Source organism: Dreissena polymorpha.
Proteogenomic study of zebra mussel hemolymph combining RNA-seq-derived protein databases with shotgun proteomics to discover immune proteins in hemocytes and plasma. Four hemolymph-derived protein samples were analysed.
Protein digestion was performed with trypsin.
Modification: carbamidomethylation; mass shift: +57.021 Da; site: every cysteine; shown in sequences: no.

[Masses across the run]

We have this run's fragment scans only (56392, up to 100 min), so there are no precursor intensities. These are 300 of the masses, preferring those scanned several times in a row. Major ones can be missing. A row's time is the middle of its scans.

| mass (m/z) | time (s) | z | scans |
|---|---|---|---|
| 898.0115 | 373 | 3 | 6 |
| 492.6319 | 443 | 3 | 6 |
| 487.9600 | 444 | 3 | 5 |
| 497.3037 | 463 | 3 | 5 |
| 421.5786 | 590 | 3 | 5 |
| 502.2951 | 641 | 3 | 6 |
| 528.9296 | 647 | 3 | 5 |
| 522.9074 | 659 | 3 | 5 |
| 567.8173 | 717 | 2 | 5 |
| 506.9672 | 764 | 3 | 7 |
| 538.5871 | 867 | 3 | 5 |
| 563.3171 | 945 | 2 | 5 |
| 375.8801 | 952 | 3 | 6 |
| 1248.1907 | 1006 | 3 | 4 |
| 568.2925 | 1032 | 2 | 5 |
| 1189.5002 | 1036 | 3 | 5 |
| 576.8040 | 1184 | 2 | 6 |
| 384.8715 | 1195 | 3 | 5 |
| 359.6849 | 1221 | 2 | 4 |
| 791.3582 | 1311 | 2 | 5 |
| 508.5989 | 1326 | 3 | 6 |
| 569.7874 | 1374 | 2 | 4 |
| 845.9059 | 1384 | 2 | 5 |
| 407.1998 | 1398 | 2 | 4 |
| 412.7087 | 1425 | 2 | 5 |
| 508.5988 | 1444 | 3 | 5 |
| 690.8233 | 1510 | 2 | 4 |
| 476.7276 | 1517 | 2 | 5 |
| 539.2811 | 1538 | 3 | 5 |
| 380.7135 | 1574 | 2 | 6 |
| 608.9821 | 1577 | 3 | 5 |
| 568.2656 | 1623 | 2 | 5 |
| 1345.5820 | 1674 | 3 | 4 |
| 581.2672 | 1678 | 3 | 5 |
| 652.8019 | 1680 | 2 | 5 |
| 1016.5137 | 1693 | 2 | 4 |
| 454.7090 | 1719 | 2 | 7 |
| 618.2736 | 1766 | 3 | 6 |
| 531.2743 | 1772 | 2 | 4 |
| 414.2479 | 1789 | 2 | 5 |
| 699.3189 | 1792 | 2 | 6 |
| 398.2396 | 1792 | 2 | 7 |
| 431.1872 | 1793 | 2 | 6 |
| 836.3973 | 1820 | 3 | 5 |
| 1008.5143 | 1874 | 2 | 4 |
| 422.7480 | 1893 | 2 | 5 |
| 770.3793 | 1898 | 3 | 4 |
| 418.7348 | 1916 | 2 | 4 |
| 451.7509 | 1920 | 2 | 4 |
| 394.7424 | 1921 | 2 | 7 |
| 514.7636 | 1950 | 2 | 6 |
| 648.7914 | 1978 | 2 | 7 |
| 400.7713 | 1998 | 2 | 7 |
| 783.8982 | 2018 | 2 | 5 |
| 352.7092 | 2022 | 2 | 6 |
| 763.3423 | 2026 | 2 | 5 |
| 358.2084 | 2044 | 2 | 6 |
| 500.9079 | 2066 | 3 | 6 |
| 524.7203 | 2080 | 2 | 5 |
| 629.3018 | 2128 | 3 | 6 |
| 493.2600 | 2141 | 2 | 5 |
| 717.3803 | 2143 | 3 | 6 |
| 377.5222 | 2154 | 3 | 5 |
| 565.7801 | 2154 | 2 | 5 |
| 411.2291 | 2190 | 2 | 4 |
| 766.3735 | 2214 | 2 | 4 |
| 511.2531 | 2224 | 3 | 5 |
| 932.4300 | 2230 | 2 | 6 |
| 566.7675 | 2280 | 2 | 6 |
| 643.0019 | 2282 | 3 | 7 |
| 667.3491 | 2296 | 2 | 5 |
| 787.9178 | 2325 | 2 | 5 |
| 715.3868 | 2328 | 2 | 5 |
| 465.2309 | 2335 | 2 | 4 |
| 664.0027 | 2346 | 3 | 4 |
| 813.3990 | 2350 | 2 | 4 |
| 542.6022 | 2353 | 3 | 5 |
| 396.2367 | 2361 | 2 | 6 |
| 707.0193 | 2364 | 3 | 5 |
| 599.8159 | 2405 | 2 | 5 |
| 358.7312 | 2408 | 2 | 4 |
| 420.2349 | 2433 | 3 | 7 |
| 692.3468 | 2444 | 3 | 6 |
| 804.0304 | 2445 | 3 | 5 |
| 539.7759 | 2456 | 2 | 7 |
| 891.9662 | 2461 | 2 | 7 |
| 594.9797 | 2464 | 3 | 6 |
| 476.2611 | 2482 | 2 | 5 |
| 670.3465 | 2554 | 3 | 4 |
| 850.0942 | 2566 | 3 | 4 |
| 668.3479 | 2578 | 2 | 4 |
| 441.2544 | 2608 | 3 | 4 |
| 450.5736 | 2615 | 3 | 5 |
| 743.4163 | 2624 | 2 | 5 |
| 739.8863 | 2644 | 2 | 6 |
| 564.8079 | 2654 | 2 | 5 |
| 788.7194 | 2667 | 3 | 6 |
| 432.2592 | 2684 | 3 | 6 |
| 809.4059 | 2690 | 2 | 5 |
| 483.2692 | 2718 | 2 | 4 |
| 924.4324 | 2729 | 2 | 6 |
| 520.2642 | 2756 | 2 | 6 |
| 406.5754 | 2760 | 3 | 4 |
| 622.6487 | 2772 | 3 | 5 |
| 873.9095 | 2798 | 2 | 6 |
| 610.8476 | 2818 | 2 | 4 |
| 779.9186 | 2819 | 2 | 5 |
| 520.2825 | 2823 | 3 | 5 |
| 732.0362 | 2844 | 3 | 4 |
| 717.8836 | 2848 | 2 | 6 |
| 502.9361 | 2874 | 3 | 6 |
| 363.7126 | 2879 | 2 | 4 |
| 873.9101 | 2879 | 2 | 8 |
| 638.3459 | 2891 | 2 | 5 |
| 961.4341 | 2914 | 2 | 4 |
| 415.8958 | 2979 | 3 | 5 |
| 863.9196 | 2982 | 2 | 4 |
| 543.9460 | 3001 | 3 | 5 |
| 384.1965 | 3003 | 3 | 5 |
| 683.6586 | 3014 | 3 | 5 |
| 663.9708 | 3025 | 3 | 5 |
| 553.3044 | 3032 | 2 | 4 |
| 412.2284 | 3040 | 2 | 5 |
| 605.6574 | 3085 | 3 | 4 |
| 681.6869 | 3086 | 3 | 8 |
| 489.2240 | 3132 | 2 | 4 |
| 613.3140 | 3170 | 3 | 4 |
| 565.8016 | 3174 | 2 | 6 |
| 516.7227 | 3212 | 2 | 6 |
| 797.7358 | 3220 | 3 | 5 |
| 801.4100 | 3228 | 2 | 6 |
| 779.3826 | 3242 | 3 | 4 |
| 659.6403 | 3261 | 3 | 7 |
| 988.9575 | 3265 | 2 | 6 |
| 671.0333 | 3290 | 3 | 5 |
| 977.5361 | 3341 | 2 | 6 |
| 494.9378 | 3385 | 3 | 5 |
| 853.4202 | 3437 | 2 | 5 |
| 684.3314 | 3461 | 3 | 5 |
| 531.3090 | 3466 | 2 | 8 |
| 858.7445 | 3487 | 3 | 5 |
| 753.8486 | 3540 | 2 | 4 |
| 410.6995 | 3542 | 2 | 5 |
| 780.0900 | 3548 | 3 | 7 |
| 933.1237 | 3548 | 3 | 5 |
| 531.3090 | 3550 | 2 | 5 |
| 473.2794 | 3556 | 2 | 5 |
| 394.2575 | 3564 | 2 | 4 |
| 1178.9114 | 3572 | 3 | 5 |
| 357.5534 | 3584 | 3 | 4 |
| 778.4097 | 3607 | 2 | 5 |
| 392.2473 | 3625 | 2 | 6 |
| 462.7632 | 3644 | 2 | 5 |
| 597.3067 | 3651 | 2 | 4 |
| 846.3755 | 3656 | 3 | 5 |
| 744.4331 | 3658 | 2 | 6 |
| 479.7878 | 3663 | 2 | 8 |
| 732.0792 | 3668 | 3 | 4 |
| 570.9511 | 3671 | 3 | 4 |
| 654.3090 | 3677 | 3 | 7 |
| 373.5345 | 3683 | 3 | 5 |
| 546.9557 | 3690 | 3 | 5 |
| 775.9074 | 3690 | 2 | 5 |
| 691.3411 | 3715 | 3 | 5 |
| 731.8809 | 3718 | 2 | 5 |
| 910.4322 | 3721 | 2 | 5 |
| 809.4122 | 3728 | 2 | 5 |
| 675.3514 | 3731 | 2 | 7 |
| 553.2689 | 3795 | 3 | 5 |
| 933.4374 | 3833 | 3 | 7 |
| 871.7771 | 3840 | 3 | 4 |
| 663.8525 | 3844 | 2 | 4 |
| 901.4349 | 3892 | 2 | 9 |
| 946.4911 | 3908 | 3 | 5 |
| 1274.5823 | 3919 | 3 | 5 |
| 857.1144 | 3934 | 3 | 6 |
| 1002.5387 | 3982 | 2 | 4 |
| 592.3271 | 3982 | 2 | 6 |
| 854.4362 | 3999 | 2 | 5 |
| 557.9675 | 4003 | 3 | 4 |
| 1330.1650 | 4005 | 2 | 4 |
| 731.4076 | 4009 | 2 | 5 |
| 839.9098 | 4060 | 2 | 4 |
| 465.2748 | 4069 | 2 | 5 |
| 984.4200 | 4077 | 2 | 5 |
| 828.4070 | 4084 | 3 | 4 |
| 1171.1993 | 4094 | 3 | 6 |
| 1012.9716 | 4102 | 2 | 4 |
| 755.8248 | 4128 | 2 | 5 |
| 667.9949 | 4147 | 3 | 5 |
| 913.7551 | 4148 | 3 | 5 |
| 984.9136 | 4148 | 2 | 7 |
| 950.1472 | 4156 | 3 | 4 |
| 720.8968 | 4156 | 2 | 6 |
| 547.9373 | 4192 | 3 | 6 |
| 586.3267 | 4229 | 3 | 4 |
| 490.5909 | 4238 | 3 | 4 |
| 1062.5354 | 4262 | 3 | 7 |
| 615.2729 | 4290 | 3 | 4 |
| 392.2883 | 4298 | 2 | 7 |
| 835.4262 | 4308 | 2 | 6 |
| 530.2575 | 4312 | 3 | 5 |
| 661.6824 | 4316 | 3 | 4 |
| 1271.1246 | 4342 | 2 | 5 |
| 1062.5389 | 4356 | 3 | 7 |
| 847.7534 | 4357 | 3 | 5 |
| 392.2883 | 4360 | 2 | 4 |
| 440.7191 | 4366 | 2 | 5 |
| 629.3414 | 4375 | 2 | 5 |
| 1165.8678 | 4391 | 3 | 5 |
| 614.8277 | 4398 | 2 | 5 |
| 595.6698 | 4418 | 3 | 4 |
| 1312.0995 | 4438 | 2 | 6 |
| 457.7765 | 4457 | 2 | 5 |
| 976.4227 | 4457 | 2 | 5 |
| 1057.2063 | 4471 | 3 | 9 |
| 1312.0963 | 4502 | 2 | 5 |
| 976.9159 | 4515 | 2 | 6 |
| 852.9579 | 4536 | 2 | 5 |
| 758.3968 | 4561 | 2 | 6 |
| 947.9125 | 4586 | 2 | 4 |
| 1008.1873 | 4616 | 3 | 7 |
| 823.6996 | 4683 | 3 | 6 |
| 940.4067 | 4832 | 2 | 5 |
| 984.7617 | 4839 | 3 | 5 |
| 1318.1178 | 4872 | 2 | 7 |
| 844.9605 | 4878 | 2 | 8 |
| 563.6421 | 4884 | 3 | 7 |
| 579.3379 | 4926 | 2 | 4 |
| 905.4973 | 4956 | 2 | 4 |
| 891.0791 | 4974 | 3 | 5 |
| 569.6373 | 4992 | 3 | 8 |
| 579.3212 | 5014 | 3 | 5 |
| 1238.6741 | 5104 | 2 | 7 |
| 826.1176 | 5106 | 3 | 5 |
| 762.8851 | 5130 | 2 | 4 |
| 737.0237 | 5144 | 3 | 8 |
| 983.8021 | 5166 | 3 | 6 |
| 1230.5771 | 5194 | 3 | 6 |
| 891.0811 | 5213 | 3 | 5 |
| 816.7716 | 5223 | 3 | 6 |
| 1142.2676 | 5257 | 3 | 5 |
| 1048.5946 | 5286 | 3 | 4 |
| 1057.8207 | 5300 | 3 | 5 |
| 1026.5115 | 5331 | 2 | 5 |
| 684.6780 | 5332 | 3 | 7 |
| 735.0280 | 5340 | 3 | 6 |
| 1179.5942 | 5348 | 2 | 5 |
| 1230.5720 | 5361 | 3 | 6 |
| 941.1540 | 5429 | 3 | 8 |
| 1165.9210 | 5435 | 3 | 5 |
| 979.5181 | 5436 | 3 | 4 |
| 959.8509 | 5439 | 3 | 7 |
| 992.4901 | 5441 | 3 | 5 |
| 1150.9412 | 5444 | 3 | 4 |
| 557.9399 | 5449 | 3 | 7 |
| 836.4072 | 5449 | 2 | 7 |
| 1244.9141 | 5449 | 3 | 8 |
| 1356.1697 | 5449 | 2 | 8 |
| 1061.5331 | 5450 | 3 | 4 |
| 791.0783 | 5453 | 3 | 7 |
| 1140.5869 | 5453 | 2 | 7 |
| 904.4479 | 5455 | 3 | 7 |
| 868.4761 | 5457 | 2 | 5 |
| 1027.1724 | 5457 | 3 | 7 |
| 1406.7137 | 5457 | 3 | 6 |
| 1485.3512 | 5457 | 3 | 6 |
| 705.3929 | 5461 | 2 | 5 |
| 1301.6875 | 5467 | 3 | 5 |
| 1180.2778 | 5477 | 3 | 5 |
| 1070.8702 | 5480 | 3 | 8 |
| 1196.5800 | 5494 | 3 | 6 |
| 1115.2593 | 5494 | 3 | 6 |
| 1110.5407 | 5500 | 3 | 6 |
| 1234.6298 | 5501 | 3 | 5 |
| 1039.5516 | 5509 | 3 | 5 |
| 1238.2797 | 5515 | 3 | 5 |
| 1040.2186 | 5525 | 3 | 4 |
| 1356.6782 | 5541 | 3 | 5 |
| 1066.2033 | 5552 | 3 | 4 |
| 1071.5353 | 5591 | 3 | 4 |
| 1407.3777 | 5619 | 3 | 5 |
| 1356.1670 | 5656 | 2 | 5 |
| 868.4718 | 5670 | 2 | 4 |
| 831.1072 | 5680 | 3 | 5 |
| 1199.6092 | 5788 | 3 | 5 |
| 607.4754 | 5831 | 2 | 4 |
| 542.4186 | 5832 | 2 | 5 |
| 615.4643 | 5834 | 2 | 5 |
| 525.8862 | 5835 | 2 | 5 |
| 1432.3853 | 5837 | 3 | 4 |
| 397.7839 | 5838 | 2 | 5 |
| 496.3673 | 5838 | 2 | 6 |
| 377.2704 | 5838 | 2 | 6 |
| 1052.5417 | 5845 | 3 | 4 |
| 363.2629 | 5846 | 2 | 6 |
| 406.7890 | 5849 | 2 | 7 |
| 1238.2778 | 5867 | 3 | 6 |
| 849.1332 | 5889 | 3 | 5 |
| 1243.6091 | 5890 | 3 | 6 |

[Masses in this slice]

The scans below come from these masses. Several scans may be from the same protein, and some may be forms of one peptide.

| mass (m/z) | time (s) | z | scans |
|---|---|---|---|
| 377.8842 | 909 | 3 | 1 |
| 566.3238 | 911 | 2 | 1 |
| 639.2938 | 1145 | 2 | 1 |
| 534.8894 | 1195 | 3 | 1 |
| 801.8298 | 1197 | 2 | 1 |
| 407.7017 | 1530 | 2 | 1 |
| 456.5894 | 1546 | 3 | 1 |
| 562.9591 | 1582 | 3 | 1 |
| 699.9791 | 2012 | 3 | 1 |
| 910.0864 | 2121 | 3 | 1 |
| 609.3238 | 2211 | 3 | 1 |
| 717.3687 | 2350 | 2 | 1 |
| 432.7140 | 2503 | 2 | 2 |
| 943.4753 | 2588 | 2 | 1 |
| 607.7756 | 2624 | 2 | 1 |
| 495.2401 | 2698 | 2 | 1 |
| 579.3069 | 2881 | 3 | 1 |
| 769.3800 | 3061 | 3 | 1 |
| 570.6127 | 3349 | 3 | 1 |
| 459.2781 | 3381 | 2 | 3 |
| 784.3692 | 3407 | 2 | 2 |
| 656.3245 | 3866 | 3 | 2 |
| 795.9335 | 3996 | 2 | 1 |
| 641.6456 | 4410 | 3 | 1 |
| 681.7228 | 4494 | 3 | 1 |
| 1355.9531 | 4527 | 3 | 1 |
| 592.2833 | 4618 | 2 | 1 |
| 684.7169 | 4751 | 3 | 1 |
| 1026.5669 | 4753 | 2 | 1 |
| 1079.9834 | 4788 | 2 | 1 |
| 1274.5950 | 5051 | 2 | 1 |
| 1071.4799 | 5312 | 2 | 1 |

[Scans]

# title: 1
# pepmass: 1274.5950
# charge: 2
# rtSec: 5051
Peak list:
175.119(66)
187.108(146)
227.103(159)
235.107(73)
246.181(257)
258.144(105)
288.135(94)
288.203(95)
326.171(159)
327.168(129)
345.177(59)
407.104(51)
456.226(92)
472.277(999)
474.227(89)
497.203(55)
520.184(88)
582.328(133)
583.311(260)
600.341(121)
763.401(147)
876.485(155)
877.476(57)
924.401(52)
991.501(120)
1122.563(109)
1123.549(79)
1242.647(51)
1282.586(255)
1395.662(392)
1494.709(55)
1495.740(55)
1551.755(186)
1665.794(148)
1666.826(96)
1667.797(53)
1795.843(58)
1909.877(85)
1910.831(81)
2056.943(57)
Peak labels: 472.277 y4+, 1395.662 y11+, 583.311 y5-NH3+, 246.181 y2+, 1282.586 y10+, 1551.755 y13+, 227.103 internal PE, 326.171 internal PEV, 876.485 y7+, 1665.794 y14+, 763.401 y6+, 187.108 b2+, 582.328 y5-H2O+, 327.168 b4-H2O+, 600.341 y5+, 991.501 y8+, 1122.563 y9+, 258.144 b3+, 474.227 b5-H2O+, 1909.877 y16+, 235.107 internal SF, 345.177 b4+, 2056.943 y17+, 497.203 internal SFFD, 1494.709 y12+, 407.104 internal CMD
Proposed peptides:
#1 SVASFFDENGVLCMDLYQPEVK: 99%

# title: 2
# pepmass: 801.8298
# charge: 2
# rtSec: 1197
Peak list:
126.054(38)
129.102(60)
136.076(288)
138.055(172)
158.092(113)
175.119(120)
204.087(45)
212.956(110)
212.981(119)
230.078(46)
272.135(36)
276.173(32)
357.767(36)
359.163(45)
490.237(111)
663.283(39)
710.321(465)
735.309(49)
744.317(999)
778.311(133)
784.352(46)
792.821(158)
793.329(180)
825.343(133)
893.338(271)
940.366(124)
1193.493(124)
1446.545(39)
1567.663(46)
Peak labels: 744.317 y16++, 710.321 y8+, 136.076 Y immonium, 893.338 b9+, 793.329 precursor-H2O++ isotope, 792.821 precursor-H2O++, 778.311 b8+, 825.343 y9+, 1193.493 y13-NH3+, 175.119 y1+, 158.092 y1-NH3+, 490.237 y6+, 735.309 y16-H2O++, 230.078 b3+, 359.163 y4-NH3+, 663.283 b7+, 272.135 y3-NH3+
Proposed peptides:
#1 DGGYGGRDDGYGGSGGR: 90%

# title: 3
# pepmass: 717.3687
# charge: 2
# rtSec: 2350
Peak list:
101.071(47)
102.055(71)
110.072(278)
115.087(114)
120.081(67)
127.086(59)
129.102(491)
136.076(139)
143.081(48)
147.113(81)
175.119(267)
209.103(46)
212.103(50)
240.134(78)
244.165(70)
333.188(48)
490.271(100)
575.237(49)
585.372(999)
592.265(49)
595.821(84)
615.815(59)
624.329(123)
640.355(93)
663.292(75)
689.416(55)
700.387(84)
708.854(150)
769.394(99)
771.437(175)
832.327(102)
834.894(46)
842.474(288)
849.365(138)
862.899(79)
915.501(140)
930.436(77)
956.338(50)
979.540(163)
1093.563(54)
Peak labels: 585.372 y5+, 842.474 y8+, 110.072 H immonium, 175.119 y1+, 771.437 y7+, 979.540 y9+, 708.854 precursor-NH3++, 849.365 b8+, 624.329 y12++, 115.087 internal AA-CO, 832.327 b8-NH3+, 490.271 y9++, 595.821 y11++, 700.387 y6+, 663.292 b6+, 615.815 y12-NH3++, 1093.563 y10+, 212.103 internal PN, 592.265 b5+, 575.237 b5-NH3+, 143.081 internal AA, 209.103 internal HA
Proposed peptides:
#1 WGPNHAADPIVTR: 99%

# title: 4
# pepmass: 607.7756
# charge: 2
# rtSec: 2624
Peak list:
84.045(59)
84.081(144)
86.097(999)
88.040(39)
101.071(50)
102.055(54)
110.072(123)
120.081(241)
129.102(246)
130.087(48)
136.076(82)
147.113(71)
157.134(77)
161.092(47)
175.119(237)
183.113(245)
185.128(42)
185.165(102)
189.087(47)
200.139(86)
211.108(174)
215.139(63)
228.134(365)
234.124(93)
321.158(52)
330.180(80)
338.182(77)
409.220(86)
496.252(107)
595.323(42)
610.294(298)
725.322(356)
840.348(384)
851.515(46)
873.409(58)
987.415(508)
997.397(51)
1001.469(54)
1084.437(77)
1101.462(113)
Peak labels: 86.097 L/I immonium, 987.415 y8+, 840.348 y7+, 228.134 b2+, 725.322 y6+, 610.294 y5+, 120.081 F immonium, 175.119 y1+, 211.108 b2-NH3+, 1101.462 y9+, 496.252 y4+, 200.139 a2+, 409.220 y3+, 136.076 Y immonium, 1084.437 y9-NH3+, 338.182 y2+, 321.158 y2-NH3+, 88.040 D immonium
Proposed peptides:
#1 LNFDDNSAYR: 99%

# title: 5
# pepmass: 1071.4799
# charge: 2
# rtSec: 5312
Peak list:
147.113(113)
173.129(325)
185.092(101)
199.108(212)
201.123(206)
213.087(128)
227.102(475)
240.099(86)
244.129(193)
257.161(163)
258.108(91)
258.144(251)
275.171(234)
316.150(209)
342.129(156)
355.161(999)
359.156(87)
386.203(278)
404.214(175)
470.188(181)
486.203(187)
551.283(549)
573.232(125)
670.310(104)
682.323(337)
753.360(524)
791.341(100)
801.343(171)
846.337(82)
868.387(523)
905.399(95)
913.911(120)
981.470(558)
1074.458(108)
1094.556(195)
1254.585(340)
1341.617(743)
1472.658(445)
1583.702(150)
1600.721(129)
Peak labels: 355.161 internal PEQ, 1341.617 y11+, 981.470 y8+, 551.283 y4+, 753.360 y6+, 868.387 y7+, 227.102 internal PE, 1472.658 y12+, 1254.585 y10+, 682.323 y5+, 173.129 a2+, 386.203 y3-H2O+, 258.144 y2-NH3+, 275.171 y2+, 199.108 internal PE-CO, 316.150 b3+, 201.123 b2+, 1094.556 y9+, 486.203 internal PEQM, 470.188 internal DPEQ, 404.214 y3+, 801.343 b7+, 257.161 y2-H2O+, 342.129 internal DPE, 1583.702 y13-NH3+, 1600.721 y13+, 213.087 internal DP, 573.232 internal PEQMS, 913.911 y15++, 147.113 y1+, 670.310 b6+, 185.092 internal DP-CO, 905.399 y15-NH3++, 258.108 internal EQ, 240.099 internal EQ-H2O
Proposed peptides:
#1 SLDPEQMSCILDAMFEQK: 99%

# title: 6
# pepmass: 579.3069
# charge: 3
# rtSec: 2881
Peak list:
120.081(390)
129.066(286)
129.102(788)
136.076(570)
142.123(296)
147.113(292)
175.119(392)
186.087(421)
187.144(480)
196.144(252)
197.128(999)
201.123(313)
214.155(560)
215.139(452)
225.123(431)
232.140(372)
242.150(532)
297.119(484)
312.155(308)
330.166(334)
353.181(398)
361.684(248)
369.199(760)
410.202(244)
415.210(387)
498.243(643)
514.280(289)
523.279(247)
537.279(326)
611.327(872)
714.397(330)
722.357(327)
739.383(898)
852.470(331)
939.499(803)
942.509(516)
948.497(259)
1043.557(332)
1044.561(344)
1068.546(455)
Peak labels: 739.383 y6+, 611.327 y5+, 939.499 y8+, 369.199 y3+, 498.243 y4+, 214.155 a2+, 242.150 b2+, 1068.546 y9+, 225.123 b2-NH3+, 186.087 internal QG, 353.181 b3-NH3+, 175.119 y1+, 232.140 y2+, 852.470 y7+, 722.357 y6-NH3+, 537.279 b5-H2O+, 201.123 internal SL, 361.684 y6-NH3++, 410.202 b4-NH3+
Proposed peptides:
#1 QLQGQLESLQLEHGR: 99%
Likely interfering peptide: ITDLSIVHMK (2+, m/z 578.82): 147.113 y1+, 215.139 b2+, 330.166 b3+, 415.210 y3+, 514.280 y4+, 714.397 y6+, 942.509 y8+, 1043.557 y9+

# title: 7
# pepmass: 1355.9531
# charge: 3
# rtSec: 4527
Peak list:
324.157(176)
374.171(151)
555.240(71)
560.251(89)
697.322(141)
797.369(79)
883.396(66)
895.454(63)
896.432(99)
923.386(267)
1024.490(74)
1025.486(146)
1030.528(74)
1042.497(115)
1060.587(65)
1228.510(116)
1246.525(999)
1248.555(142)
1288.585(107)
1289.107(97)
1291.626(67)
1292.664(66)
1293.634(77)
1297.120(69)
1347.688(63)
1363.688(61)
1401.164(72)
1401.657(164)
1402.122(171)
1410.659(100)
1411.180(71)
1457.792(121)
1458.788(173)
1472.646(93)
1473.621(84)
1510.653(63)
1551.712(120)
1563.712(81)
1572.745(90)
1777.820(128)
Peak labels: 1246.525 y10+, 923.386 y7+, 324.157 internal PEP, 1401.657 b26-NH3++, 374.171 internal EPF, 1025.486 b9-NH3+, 697.322 internal PPEPFE, 1228.510 y10-H2O+, 1042.497 b9+, 1288.585 b24-NH3++, 896.432 b8-NH3+, 1472.646 y12+, 560.251 internal PFEW, 797.369 b7-NH3+, 1024.490 b9-H2O+, 1030.528 b20-NH3++, 1401.164 b26-H2O++, 555.240 b5-NH3+, 1297.120 b24++, 1292.664 b12-NH3+, 895.454 b8-H2O+, 1363.688 b13-NH3+
Proposed peptides:
#1 QGEKEEIVEPVAAGGPKIEDEEEEPEPPEPFEWTED at M+1: 60%
#2 other: 40%

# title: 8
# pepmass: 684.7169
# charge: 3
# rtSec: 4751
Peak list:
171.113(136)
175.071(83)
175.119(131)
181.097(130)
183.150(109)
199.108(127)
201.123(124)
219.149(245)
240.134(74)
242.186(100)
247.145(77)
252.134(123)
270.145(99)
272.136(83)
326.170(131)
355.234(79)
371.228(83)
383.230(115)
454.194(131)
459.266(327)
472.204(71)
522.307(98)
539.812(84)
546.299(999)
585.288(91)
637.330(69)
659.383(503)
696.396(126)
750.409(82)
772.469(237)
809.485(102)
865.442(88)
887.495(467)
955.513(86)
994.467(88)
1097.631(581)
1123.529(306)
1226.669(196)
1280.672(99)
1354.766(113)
Peak labels: 546.299 y5+, 1097.631 y10+, 659.383 y6+, 887.495 y8+, 459.266 y4+, 772.469 y7+, 1226.669 y11+, 171.113 internal GI, 175.119 y1+, 326.170 internal PID, 454.194 b5-H2O+, 181.097 internal PT-H2O, 199.108 internal PT, 201.123 internal IS, 252.134 internal PTA-H2O, 383.230 internal PTAI, 1354.766 y12+, 242.186 internal IK, 270.145 internal PTA, 1280.672 b12+, 585.288 b6+, 955.513 b9+, 371.228 internal IKE, 272.136 y2-NH3+, 175.071 a2+, 472.204 b5+
Proposed peptides:
#1 DSPTAIIKEPIDIISGINR: 99%

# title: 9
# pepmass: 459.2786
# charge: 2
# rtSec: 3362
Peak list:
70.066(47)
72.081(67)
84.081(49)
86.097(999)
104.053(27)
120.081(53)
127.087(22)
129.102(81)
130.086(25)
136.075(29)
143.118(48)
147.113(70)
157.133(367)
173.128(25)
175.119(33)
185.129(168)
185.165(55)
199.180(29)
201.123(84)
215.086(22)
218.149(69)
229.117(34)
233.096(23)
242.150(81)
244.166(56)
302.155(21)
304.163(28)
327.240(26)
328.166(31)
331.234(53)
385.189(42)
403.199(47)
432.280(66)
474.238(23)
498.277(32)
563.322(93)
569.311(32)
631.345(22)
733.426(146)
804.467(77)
Peak labels: 86.097 L/I immonium, 157.133 a2+, 185.129 b2+, 733.426 y7+, 563.322 y5+, 201.123 y2-NH3+, 242.150 b3+, 129.102 y1-H2O+, 804.467 y8+, 147.113 y1+, 218.149 y2+, 432.280 y4+, 331.234 y3+, 84.081 K-NH3 immonium, 403.199 internal GIMT, 569.311 b6-H2O+, 104.053 M immonium, 130.086 y1-NH3+, 233.096 internal MT, 215.086 internal MT-H2O, 302.155 internal GIM
Proposed peptides:
#1 LAGIMTLAK: 99%

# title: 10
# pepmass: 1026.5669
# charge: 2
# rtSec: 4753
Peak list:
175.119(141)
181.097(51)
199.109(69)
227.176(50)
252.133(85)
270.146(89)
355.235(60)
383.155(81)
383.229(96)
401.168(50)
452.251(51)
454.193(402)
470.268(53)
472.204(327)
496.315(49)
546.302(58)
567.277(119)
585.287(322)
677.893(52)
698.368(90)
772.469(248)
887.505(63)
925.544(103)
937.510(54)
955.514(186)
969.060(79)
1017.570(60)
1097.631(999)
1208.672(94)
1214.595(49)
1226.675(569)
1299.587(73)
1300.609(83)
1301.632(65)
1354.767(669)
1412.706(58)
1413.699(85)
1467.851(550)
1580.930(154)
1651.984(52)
The same neutral mass as scan 8, in a different charge state and at about the same time. Recurring here: scan 8's b9+, y1+, y5+, y7+, y8+, y10+, y11+ and y12+.
Peak labels: 1097.631 y10+, 1354.767 y12+, 1226.675 y11+, 1467.851 y13+, 454.193 b5-H2O+, 472.204 b5+, 585.287 b6+, 772.469 y7+, 955.514 b9+, 1580.930 y14+, 175.119 y1+, 567.277 b6-H2O+, 925.544 y17++, 383.229 internal PTAI, 1208.672 y11-H2O+, 698.368 b7+, 270.146 internal PTA, 252.133 internal PTA-H2O, 383.155 b4-H2O+, 969.060 y18++, 199.109 internal PT, 887.505 y8+, 1017.570 precursor-H2O++, 546.302 y5+, 937.510 b9-H2O+, 1651.984 y15+, 677.893 y12++, 181.097 internal PT-H2O, 227.176 internal II, 401.168 b4+, 496.315 internal PTAII
Proposed peptides:
#1 DSPTAIIKEPIDIISGINR: 99%

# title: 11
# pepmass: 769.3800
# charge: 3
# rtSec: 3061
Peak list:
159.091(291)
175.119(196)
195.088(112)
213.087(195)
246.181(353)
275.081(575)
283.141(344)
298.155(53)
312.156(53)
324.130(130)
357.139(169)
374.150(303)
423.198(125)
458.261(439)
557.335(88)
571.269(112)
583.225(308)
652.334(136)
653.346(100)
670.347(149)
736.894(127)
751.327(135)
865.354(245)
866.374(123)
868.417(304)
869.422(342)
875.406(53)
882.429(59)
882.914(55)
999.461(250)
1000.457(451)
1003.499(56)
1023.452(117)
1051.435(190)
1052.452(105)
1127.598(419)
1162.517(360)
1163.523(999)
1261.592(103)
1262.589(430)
Peak labels: 458.261 y4+, 1127.598 y11+, 1162.517 b10-NH3+, 246.181 y2+, 283.141 internal PAN, 583.225 b5+, 159.091 W immonium, 865.354 b8+, 1051.435 b9+, 357.139 internal PGSD, 751.327 b7+, 324.130 b3+, 423.198 b4+, 1023.452 a9+, 571.269 internal PGSDTI, 195.088 b2+, 557.335 y5+, 312.156 internal VPD, 875.406 b16++
Proposed peptides:
#1 HGEVCPANWKPGSDTIVPDVK: 99%

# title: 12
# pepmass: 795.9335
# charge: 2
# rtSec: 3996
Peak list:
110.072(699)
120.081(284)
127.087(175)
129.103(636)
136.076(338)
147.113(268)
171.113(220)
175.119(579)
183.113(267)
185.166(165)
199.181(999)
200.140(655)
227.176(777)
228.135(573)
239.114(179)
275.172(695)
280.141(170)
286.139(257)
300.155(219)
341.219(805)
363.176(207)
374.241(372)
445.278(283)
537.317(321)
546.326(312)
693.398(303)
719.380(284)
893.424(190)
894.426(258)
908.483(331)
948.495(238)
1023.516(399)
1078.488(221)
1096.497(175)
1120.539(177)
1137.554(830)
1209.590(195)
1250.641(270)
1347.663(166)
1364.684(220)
Peak labels: 199.181 a2+, 1137.554 y11+, 341.219 b3+, 227.176 b2+, 275.172 y3+, 200.140 y2-H2O+, 129.103 y1-H2O+, 228.135 internal LN, 1023.516 y10+, 374.241 y4+, 908.483 y9+, 546.326 y6+, 693.398 y7+, 120.081 F immonium, 445.278 y5+, 1250.641 y12+, 147.113 y1+, 1364.684 y13+, 171.113 internal AV, 1120.539 y11-NH3+, 1347.663 y13-NH3+
Proposed peptides:
#1 ILNLNDNTFTAVGAK: 90%

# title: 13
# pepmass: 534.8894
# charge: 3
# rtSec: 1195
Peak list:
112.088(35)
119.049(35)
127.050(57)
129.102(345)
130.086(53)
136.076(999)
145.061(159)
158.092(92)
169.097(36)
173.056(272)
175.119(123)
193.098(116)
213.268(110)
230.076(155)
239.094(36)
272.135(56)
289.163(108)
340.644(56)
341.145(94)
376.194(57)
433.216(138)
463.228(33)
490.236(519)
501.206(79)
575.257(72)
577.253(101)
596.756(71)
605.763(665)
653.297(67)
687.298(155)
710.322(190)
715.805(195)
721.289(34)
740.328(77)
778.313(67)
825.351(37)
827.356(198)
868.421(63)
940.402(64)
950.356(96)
The same neutral mass as scan 2, in a different charge state and at about the same time. Recurring here: scan 2's b3+, b8+, y1+, y6+, y8+ and y9+.
Peak labels: 136.076 Y immonium, 605.763 y13++, 490.236 y6+, 173.056 b2+, 715.805 y15++, 710.322 y8+, 145.061 a2+, 230.076 b3+, 687.298 y14++, 433.216 y5+, 175.119 y1+, 289.163 y3+, 577.253 y12++, 950.356 b10+, 158.092 y1-NH3+, 596.756 y13-H2O++, 653.297 y7+, 778.313 b8+, 376.194 y4+, 272.135 y3-NH3+, 825.351 y9+, 112.088 R-NH3 immonium
Proposed peptides:
#1 DGGYGGRDDGYGGSGGR: 99%

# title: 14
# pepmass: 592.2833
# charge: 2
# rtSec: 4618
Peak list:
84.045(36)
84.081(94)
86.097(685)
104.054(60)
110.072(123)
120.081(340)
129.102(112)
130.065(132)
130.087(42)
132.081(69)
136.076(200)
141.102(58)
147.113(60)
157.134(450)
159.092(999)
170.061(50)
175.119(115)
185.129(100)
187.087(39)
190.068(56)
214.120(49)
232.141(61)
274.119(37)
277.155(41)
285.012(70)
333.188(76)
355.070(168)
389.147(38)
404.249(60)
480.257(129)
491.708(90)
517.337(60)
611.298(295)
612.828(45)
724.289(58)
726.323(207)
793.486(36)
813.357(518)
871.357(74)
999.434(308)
Peak labels: 159.092 W immonium, 86.097 L/I immonium, 813.357 y7+, 157.134 a2+, 120.081 F immonium, 999.434 y8+, 611.298 y5+, 726.323 y6+, 480.257 y4+, 175.119 y1+, 185.129 b2+, 491.708 y8-NH3++, 333.188 y3+, 232.141 y2+, 104.054 M immonium, 389.147 internal WSD, 274.119 internal WS
Proposed peptides:
#1 ALWSDMFTGR: 99%

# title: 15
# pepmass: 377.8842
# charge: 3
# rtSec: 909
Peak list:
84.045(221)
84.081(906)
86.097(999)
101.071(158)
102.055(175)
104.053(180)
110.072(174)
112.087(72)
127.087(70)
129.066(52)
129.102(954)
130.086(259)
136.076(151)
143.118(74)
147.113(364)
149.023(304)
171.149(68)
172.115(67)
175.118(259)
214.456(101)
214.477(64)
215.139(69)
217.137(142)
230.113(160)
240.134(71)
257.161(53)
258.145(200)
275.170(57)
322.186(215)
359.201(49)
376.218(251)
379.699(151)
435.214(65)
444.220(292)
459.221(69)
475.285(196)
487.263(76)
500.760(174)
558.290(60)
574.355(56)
Peak labels: 129.102 y1-H2O+, 84.081 K-NH3 immonium, 147.113 y1+, 130.086 y1-NH3+, 376.218 y3+, 84.045 Q-NH3 immonium, 258.145 y2-NH3+, 475.285 y4+, 230.113 b5++, 101.071 Q immonium, 459.221 b5+, 558.290 b6+, 275.170 y2+, 574.355 y5+, 257.161 y2-H2O+
Proposed peptides:
#1 GKDSAVVVTQK: 99%

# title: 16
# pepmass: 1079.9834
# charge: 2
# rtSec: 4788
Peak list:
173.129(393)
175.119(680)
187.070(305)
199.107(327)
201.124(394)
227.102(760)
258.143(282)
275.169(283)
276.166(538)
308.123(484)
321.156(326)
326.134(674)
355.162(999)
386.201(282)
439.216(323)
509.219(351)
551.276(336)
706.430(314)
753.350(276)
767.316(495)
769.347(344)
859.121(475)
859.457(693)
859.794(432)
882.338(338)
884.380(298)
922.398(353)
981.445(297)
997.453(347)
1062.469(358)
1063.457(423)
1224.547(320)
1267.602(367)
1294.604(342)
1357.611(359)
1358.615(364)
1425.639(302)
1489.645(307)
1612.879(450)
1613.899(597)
Peak labels: 355.162 internal PEQ, 201.124 b2+, 173.129 a2+, 1358.615 y11+ isotope, 1357.611 y11+, 997.453 y8+, 769.347 y6+, 551.276 y4+, 884.380 y7+, 275.169 y2+, 386.201 y3-H2O+, 258.143 y2-NH3+
Proposed peptides:
#1 SLDPEQMSCILDAM(ox)FEQK at M+1: 85%
#2 other: 15%

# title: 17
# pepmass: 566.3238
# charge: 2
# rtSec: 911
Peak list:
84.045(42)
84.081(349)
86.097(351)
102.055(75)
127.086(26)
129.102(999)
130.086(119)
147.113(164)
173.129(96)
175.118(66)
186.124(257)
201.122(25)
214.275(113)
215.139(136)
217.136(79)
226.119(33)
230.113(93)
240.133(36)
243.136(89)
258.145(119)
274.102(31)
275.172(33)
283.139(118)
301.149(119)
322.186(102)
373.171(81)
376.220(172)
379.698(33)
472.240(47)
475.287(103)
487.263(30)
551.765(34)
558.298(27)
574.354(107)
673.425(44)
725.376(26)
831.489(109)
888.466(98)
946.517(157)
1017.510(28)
Same neutral mass as scan 15, at another charge and at about the same time. Shared peaks include that scan's b5++, y1+, y2+, y3+, y4+ and y5+.
Peak labels: 129.102 y1-H2O+, 84.081 K-NH3 immonium, 186.124 b2+, 376.220 y3+, 147.113 y1+, 946.517 y9+, 258.145 y2-NH3+, 301.149 b3+, 130.086 y1-NH3+, 283.139 b3-H2O+, 831.489 y8+, 574.354 y5+, 475.287 y4+, 230.113 b5++, 373.171 internal DSAV, 673.425 y6+, 84.045 Q-NH3 immonium, 275.172 y2+, 274.102 internal DSA
Proposed peptides:
#1 GKDSAVVVTQK: 99%

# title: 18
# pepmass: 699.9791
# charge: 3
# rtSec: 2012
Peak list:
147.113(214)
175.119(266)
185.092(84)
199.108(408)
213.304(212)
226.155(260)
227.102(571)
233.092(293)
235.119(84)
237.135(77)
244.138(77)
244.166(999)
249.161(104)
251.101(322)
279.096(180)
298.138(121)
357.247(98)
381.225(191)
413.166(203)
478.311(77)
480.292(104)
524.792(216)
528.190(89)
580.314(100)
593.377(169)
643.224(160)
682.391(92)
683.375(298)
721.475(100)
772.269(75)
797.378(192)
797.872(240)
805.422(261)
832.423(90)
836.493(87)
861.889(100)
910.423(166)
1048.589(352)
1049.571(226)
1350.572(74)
Peak labels: 244.166 y2+, 227.102 internal PE, 199.108 internal PE-CO, 1048.589 y9+, 251.101 a2+, 226.155 y2-H2O+, 524.792 y9++, 147.113 y1+, 413.166 internal DPEA, 797.378 y14++, 381.225 y3+, 279.096 b2+, 593.377 y5+, 910.423 y16++, 643.224 internal PEADDD, 298.138 internal PEA, 480.292 y4+, 861.889 y15++, 580.314 y10-H2O++, 721.475 y6+, 528.190 internal PEADD, 836.493 y7+, 235.119 internal HP, 478.311 internal KIVH, 237.135 internal VH
Proposed peptides:
#1 YDPEADDDEPDDKIVHPK: 99%

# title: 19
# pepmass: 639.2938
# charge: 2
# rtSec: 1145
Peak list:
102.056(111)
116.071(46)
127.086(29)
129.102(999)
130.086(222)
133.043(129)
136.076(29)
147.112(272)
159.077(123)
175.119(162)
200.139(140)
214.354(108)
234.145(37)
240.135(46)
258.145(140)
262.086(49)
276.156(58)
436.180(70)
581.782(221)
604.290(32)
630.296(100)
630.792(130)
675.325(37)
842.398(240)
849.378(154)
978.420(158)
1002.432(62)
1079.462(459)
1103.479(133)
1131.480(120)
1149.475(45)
Peak labels: no assignments
Proposed peptides: unidentified

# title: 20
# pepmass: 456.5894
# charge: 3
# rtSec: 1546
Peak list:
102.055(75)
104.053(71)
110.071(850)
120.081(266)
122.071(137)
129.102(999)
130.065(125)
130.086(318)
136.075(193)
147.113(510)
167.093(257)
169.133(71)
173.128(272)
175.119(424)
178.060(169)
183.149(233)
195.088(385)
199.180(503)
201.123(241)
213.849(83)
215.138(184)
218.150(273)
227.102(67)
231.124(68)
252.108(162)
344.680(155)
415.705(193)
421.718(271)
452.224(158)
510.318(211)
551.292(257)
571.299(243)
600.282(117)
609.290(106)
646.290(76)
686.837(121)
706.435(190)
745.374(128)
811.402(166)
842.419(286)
Peak labels: 129.102 y1-H2O+, 110.071 H immonium, 147.113 y1+, 199.180 a2+, 130.086 y1-NH3+, 218.150 y2+, 571.299 y10++, 201.123 y2-NH3+
Proposed peptides:
#1 IISDKHDDIIAK: 90%

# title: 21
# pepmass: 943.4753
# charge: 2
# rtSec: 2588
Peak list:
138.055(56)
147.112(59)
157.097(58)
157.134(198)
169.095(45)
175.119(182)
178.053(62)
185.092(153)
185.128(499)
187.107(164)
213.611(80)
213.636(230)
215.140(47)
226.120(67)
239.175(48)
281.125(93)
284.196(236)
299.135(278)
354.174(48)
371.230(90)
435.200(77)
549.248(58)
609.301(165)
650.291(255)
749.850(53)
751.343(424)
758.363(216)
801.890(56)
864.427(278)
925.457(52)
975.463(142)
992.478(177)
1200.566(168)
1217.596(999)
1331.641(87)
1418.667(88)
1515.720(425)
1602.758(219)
Peak labels: 1217.596 y10+, 185.128 b2+, 1515.720 y13+, 751.343 y6+, 864.427 y7+, 299.135 internal PSN, 650.291 y5+, 284.196 b3+, 1602.758 y14+, 758.363 y13++, 157.134 a2+, 992.478 y8+, 1200.566 y10-NH3+, 609.301 y10++, 187.107 internal VS, 185.092 internal SP, 975.463 y8-NH3+, 281.125 internal PSN-H2O, 371.230 b4+, 1418.667 y12+, 1331.641 y11+, 435.200 y3+, 226.120 internal PQ, 147.112 y1+, 157.097 internal SP-CO, 549.248 y4+, 801.890 y14++, 749.850 y13-NH3++, 354.174 internal PQQ, 215.140 internal LT, 169.095 internal VS-H2O
Proposed peptides:
#1 ALVSPSNPQQLTTNCQK: 99%

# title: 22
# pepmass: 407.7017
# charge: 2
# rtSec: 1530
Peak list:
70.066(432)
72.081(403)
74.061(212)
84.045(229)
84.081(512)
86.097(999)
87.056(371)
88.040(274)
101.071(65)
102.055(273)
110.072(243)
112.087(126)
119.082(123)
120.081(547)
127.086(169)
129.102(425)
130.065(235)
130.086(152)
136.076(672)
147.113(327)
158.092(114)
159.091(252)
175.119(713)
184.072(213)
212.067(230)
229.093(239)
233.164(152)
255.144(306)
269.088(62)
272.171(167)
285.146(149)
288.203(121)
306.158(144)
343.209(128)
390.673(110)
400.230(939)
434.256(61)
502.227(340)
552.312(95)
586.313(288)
Peak labels: 400.230 y4+, 175.119 y1+, 70.066 P immonium, 87.056 a1+, 255.144 y2-NH3+, 586.313 y5+, 159.091 W immonium, 229.093 b2+, 212.067 b2-NH3+, 272.171 y2+, 285.146 y5-NH3++, 343.209 y3+, 112.087 R-NH3 immonium, 158.092 y1-NH3+
Proposed peptides:
#1 NNWGAPR: 99%

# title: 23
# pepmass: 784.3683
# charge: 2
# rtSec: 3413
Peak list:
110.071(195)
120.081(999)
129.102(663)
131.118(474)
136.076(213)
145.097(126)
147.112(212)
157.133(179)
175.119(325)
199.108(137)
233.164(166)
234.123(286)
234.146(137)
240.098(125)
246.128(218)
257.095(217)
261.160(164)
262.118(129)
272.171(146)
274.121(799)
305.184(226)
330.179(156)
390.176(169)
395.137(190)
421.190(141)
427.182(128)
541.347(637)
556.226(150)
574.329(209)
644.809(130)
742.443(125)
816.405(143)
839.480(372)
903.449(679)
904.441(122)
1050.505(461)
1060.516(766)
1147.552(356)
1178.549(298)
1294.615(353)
Peak labels: 120.081 F immonium, 274.121 b2+, 1060.516 y10+, 129.102 y1-H2O+, 1147.552 y11+, 1294.615 y12+, 305.184 y3+, 246.128 a2+, 147.112 y1+, 395.137 internal CFS, 556.226 internal PEEAE, 816.405 y8-H2O+, 421.190 b3+, 234.146 y2+, 427.182 internal PEEA
Proposed peptides:
#1 ICFSPEEAETVASK: 90%

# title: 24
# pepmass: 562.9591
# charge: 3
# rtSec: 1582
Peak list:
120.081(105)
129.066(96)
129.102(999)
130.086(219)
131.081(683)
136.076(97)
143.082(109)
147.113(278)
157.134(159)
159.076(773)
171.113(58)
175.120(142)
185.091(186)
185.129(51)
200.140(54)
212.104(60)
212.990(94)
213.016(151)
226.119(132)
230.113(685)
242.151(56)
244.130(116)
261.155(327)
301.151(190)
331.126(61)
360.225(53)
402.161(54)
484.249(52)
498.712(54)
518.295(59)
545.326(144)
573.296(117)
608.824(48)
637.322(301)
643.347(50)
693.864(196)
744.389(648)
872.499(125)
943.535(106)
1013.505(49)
Peak labels: 129.102 y1-H2O+, 159.076 b2+, 230.113 b3+, 131.081 y2++, 744.389 y7+, 261.155 y2+, 637.322 y13++, 147.113 y1+, 130.086 y1-NH3+, 693.864 y14++, 301.151 b4+, 157.134 internal AL-CO, 573.296 y11++, 244.130 y2-NH3+, 143.082 internal AA, 129.066 internal GA, 331.126 internal GASD, 212.104 b3-H2O+, 518.295 y5+, 171.113 internal LG, 242.151 internal ALG, 200.140 internal AK, 360.225 y3+, 185.129 internal AL
Proposed peptides:
#1 SAAALGASDAKPESAVNK: 99%

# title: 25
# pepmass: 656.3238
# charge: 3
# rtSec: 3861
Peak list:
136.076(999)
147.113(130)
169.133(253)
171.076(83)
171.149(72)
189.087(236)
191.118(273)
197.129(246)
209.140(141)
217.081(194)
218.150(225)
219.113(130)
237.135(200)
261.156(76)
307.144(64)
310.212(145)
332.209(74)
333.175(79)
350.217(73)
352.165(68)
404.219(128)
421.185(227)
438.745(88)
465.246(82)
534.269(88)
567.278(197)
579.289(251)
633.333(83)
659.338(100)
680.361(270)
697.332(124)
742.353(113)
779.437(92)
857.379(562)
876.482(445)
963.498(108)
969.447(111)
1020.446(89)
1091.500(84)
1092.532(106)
Peak labels: 136.076 Y immonium, 857.379 b7+, 876.482 y8+, 680.361 y6+, 169.133 internal PV-CO, 579.289 b5+, 197.129 internal PV, 218.150 y2+, 237.135 b2+, 567.278 y5+, 310.212 internal PVL, 209.140 a2+, 147.113 y1+, 404.219 y4+, 742.353 b6+, 659.338 internal PVLYAD, 779.437 y7+, 1020.446 b8+, 438.745 y8++, 465.246 b4+, 333.175 y3+, 332.209 b3-H2O+, 350.217 b3+
Proposed peptides:
#1 HVLDNYDYAPVLYADAK: 99%

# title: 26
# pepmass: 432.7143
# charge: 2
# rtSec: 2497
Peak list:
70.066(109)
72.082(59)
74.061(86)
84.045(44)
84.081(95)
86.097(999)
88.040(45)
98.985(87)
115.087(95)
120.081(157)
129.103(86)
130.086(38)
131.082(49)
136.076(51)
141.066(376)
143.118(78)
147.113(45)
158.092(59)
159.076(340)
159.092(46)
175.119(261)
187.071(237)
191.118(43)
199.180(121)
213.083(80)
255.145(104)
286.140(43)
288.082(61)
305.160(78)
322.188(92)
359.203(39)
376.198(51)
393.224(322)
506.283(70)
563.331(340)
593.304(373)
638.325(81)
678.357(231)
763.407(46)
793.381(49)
Peak labels: 86.097 L/I immonium, 159.076 a2+, 563.331 y5+, 393.224 y3+, 175.119 y1+, 187.071 b2+, 678.357 y6+, 120.081 F immonium, 322.188 y2+, 305.160 y2-NH3+, 288.082 internal DDG, 158.092 y1-NH3+, 376.198 y3-NH3+, 793.381 y7+, 88.040 D immonium, 286.140 internal DGL
Proposed peptides:
#1 ADDGLAFR: 99%

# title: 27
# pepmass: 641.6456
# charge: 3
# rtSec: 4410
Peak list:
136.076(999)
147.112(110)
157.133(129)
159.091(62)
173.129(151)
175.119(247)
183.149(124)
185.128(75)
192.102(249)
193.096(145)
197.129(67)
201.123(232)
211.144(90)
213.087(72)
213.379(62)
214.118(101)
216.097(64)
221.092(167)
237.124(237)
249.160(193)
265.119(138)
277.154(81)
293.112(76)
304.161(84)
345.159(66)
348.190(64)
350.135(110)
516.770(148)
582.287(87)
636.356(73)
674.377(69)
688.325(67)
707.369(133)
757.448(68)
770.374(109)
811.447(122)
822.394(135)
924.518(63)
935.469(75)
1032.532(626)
Peak labels: 136.076 Y immonium, 1032.532 y8+, 175.119 y1+, 237.124 a2+, 221.092 internal YG, 516.770 y8++, 193.096 internal YG-CO, 265.119 b2+, 822.394 y6+, 707.369 y5+, 183.149 internal IP-CO, 350.135 internal GYE, 211.144 internal IP, 293.112 internal YE
Proposed peptides:
#1 YTYGYEIPIDMLCKR at M+1: 90%

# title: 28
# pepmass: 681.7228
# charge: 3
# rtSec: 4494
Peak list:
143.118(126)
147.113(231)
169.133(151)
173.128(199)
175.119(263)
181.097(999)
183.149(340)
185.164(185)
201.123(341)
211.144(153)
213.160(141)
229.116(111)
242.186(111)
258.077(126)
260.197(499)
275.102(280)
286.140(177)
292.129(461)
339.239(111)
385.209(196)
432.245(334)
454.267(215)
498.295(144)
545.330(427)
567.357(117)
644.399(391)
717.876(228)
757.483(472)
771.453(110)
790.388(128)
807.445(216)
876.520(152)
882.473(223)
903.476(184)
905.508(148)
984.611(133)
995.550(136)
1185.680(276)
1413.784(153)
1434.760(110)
Peak labels: 260.197 y2+, 757.483 y7+, 292.129 b2+, 545.330 y5+, 644.399 y6+, 201.123 internal IS, 183.149 internal PL-CO, 432.245 y4+, 275.102 b2-NH3+, 1185.680 y12+, 147.113 y1+, 454.267 internal PLKD, 173.128 internal IS-CO, 385.209 internal VLGD, 185.164 internal IV-CO, 286.140 internal LGD, 1413.784 y14+, 211.144 internal PL, 876.520 y17++, 213.160 internal IV, 984.611 y10+, 242.186 y2-H2O+, 339.239 internal PLK, 229.116 internal DI, 771.453 y15++
Proposed peptides:
#1 YQPLKDISNGGIIVLGDIK: 99%

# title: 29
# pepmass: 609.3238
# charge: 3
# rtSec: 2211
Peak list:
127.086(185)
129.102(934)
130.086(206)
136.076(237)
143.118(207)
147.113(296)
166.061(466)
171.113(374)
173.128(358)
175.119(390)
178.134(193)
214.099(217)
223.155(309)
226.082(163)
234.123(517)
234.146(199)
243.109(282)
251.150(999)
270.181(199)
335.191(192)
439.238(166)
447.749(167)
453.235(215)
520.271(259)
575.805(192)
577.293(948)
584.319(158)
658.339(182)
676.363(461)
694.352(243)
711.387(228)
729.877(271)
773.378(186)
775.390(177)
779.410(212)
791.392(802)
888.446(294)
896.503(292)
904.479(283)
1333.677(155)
Peak labels: 251.150 b2+, 577.293 y7+, 129.102 y1-H2O+, 791.392 y9+, 676.363 y8+, 223.155 a2+, 147.113 y1+, 904.479 y10+, 243.109 internal GGGA, 520.271 y6+, 453.235 b9-NH3++, 779.410 y17-H2O++, 130.086 y1-NH3+, 234.146 y2+, 335.191 y3+, 575.805 b11++, 773.378 y9-H2O+, 1333.677 y14+
Proposed peptides:
#1 LHGGKPANFLDVGGGATSK: 99%

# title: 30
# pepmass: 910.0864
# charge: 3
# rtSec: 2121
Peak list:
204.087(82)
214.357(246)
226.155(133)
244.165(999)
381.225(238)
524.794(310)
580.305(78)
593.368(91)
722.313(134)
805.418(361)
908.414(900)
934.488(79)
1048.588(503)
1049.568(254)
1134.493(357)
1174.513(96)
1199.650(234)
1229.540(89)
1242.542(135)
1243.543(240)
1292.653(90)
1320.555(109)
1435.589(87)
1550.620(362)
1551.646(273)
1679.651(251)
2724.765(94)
Peak labels: 244.165 y2+, 908.414 b8+, 1048.588 y9+, 1550.620 b14+, 1134.493 b10+, 524.794 y9++, 1679.651 b15+, 381.225 y3+, 1242.542 b22++, 226.155 y2-H2O+, 1320.555 b12+, 593.368 y5+, 1292.653 y11+, 1435.589 b13+, 934.488 y8-NH3+, 580.305 y10-H2O++
Proposed peptides:
#1 SVSAERYDPEADDDEPDDKIVHPK at M+1: 90%

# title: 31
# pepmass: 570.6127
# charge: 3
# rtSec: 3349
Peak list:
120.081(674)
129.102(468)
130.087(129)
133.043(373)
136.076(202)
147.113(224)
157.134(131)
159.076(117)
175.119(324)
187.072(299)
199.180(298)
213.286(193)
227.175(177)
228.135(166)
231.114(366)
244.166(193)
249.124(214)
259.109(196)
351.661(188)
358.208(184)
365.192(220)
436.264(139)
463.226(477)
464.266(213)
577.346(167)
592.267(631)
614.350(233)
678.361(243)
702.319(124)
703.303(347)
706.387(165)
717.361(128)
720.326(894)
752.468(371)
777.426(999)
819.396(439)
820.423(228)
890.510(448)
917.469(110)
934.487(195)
Peak labels: 120.081 F immonium, 129.102 y1-H2O+, 147.113 y1+, 249.124 a2+, 259.109 b2-H2O+, 934.487 y8+, 358.208 y6-H2O++, 130.087 y1-NH3+, 717.361 y13++, 917.469 y8-NH3+
Proposed peptides:
#1 EFGEEALNSLEKSEK: 60%
#2 other: 40%
Likely interfering peptide: VGAHVLEAIVQESNSR (3+, m/z 570.30): 175.119 y1+, 228.135 b3+, 365.192 b4+, 463.226 y4+, 577.346 b6+, 592.267 y5+, 706.387 b7+, 720.326 y6+, 777.426 b8+, 819.396 y7+, 890.510 b9+

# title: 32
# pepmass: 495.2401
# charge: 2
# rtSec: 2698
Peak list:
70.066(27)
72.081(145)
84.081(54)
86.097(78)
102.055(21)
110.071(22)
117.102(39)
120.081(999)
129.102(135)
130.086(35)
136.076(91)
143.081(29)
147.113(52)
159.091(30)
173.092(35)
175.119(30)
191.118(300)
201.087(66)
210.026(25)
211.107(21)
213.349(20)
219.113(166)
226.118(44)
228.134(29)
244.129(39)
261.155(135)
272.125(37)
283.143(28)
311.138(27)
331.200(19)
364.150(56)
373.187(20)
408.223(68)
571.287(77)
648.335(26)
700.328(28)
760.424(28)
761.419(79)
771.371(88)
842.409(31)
Peak labels: 120.081 F immonium, 191.118 a2+, 219.113 b2+, 261.155 y2+, 129.102 y1-H2O+, 136.076 Y immonium, 771.371 y6+, 571.287 y4+, 408.223 y3+, 201.087 internal AE, 364.150 internal AEY, 84.081 K-NH3 immonium, 147.113 y1+, 244.129 y2-NH3+, 272.125 internal AAE, 173.092 internal AE-CO, 130.086 y1-NH3+, 842.409 y7+, 143.081 internal AA, 283.143 internal YF-CO, 700.328 y5+, 311.138 internal YF, 102.055 E immonium
Proposed peptides:
#1 FAAEYFNK: 99%

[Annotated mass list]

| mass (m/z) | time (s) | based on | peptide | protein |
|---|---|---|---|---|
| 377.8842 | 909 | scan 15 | GKDSAVVVTQK | Proteasome subunit alpha type (A0A9D4R1C7) |
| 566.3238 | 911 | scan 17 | GKDSAVVVTQK | Proteasome subunit alpha type (A0A9D4R1C7) |
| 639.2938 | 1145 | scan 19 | unlabelled | - |
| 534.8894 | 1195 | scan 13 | DGGYGGRDDGYGGSGGR | Uncharacterized protein (A0A9D4DD59) |
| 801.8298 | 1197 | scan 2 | DGGYGGRDDGYGGSGGR | Uncharacterized protein (A0A9D4DD59) |
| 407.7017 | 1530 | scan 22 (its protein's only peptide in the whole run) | NNWGAPR | YTH domain-containing protein (A0A9D4DRH0) (rests on one peptide) |
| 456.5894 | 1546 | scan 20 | IISDKHDDIIAK | 26S proteasome regulatory subunit RPN2 C-terminal domain-containing protein (A0A9D4G6W6) |
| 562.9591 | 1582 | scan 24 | SAAALGASDAKPESAVNK | GYF domain-containing protein (A0A9D4GJW4) |
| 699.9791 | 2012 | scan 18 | YDPEADDDEPDDKIVHPK | Cyclic nucleotide-binding domain-containing protein (A0A9D4GKH2) |
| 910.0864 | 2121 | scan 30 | SVSAERYDPEADDDEPDDKIVHPK at M+1 | Cyclic nucleotide-binding domain-containing protein (A0A9D4GKH2) |
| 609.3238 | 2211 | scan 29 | LHGGKPANFLDVGGGATSK | Succinate--CoA ligase [ADP-forming] subunit beta, mitochondrial (A0A9D4G698) |
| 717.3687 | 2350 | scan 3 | WGPNHAADPIVTR | Nudix hydrolase domain-containing protein (A0A9D4MZ36) |
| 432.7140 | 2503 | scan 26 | ADDGLAFR | Thioredoxin peroxidase (A0A9D4BHY5) |
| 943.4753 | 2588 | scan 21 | ALVSPSNPQQLTTNCQK | General vesicular transport factor p115 (A0A9D4M7N3) |
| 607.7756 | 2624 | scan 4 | LNFDDNSAYR | Succinate--CoA ligase [ADP-forming] subunit beta, mitochondrial (A0A9D4G698) |
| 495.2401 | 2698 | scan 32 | FAAEYFNK | Cyclic nucleotide-binding domain-containing protein (A0A9D4GKH2) |
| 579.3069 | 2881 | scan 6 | QLQGQLESLQLEHGR | General vesicular transport factor p115 (A0A9D4M7N3) |
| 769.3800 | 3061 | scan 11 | HGEVCPANWKPGSDTIVPDVK | Thioredoxin peroxidase (A0A9D4BHY5) |
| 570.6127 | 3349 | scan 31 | EFGEEALNSLEKSEK (uncertain) | Nudix hydrolase domain-containing protein (A0A9D4MZ36), if the peptide is right |
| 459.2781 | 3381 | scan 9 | LAGIMTLAK | Succinate--CoA ligase [ADP-forming] subunit beta, mitochondrial (A0A9D4G698) |
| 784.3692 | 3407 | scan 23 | ICFSPEEAETVASK | Succinate--CoA ligase [ADP-forming] subunit beta, mitochondrial (A0A9D4G698) |
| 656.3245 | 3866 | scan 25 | HVLDNYDYAPVLYADAK | Uncharacterized protein (A0A9D4HW75) |
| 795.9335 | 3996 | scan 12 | ILNLNDNTFTAVGAK | Ran-GTPase activating protein 1 C-terminal domain-containing protein (A0A9D4H9Z2) |
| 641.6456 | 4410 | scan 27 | YTYGYEIPIDMLCKR at M+1 | Proteasome subunit alpha type (A0A9D4R1C7) |
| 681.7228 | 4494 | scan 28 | YQPLKDISNGGIIVLGDIK | 26S proteasome regulatory subunit RPN2 C-terminal domain-containing protein (A0A9D4G6W6) |
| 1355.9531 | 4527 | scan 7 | QGEKEEIVEPVAAGGPKIEDEEEEPEPPEPFEWTED at M+1 (uncertain) | 26S proteasome regulatory subunit RPN2 C-terminal domain-containing protein (A0A9D4G6W6), if the peptide is right |
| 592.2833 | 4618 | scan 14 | ALWSDMFTGR | Ran-GTPase activating protein 1 C-terminal domain-containing protein (A0A9D4H9Z2) |
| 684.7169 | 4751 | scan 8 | DSPTAIIKEPIDIISGINR | Succinate--CoA ligase [ADP-forming] subunit beta, mitochondrial (A0A9D4G698) |
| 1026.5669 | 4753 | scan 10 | DSPTAIIKEPIDIISGINR | Succinate--CoA ligase [ADP-forming] subunit beta, mitochondrial (A0A9D4G698) |
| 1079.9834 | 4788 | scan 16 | SLDPEQMSCILDAM(ox)FEQK at M+1 | Cyclic nucleotide-binding domain-containing protein (A0A9D4GKH2) |
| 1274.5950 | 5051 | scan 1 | SVASFFDENGVLCMDLYQPEVK | Signal peptidase complex subunit 2 (A0A9D4M7G4) |
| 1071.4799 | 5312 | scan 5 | SLDPEQMSCILDAMFEQK | Cyclic nucleotide-binding domain-containing protein (A0A9D4GKH2) |

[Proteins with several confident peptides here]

- Scans 4, 8, 9, 10, 23 and 29: 5 peptides of Succinate--CoA ligase [ADP-forming] subunit beta, mitochondrial (DPMN_137874, A0A9D4G698). These scans cover residues 106-119, 183-201, 261-270, 323-341 and 429-437 of its 449 residues.
- Scans 5, 16, 18, 30 and 32: 4 peptides of Cyclic nucleotide-binding domain-containing protein (DPMN_118652, A0A9D4GKH2). These scans cover residues 31-38, 83-106 and 126-143 of its 164 residues.
- Scans 6 and 21: 2 peptides of General vesicular transport factor p115 (DPMN_035638, A0A9D4M7N3). These scans cover residues 293-309 and 670-684 of its 945 residues.
- Scans 11 and 26: 2 peptides of Thioredoxin peroxidase (DPMN_083120, A0A9D4BHY5). These scans cover residues 120-127 and 168-188 of its 198 residues.
- Scans 12 and 14: 2 peptides of Ran-GTPase activating protein 1 C-terminal domain-containing protein (DPMN_103550, A0A9D4H9Z2). These scans cover residues 81-90 and 239-253 of its 568 residues.
- Scans 15, 17 and 27: 2 peptides of Proteasome subunit alpha type (DPMN_093928, A0A9D4R1C7). These scans cover residues 44-54 and 103-117 of its 209 residues.
- Scans 20 and 28: 2 peptides of 26S proteasome regulatory subunit RPN2 C-terminal domain-containing protein (DPMN_138213, A0A9D4G6W6). These scans cover residues 118-129 and 328-346 of its 382 residues. Scan 7 may belong here too.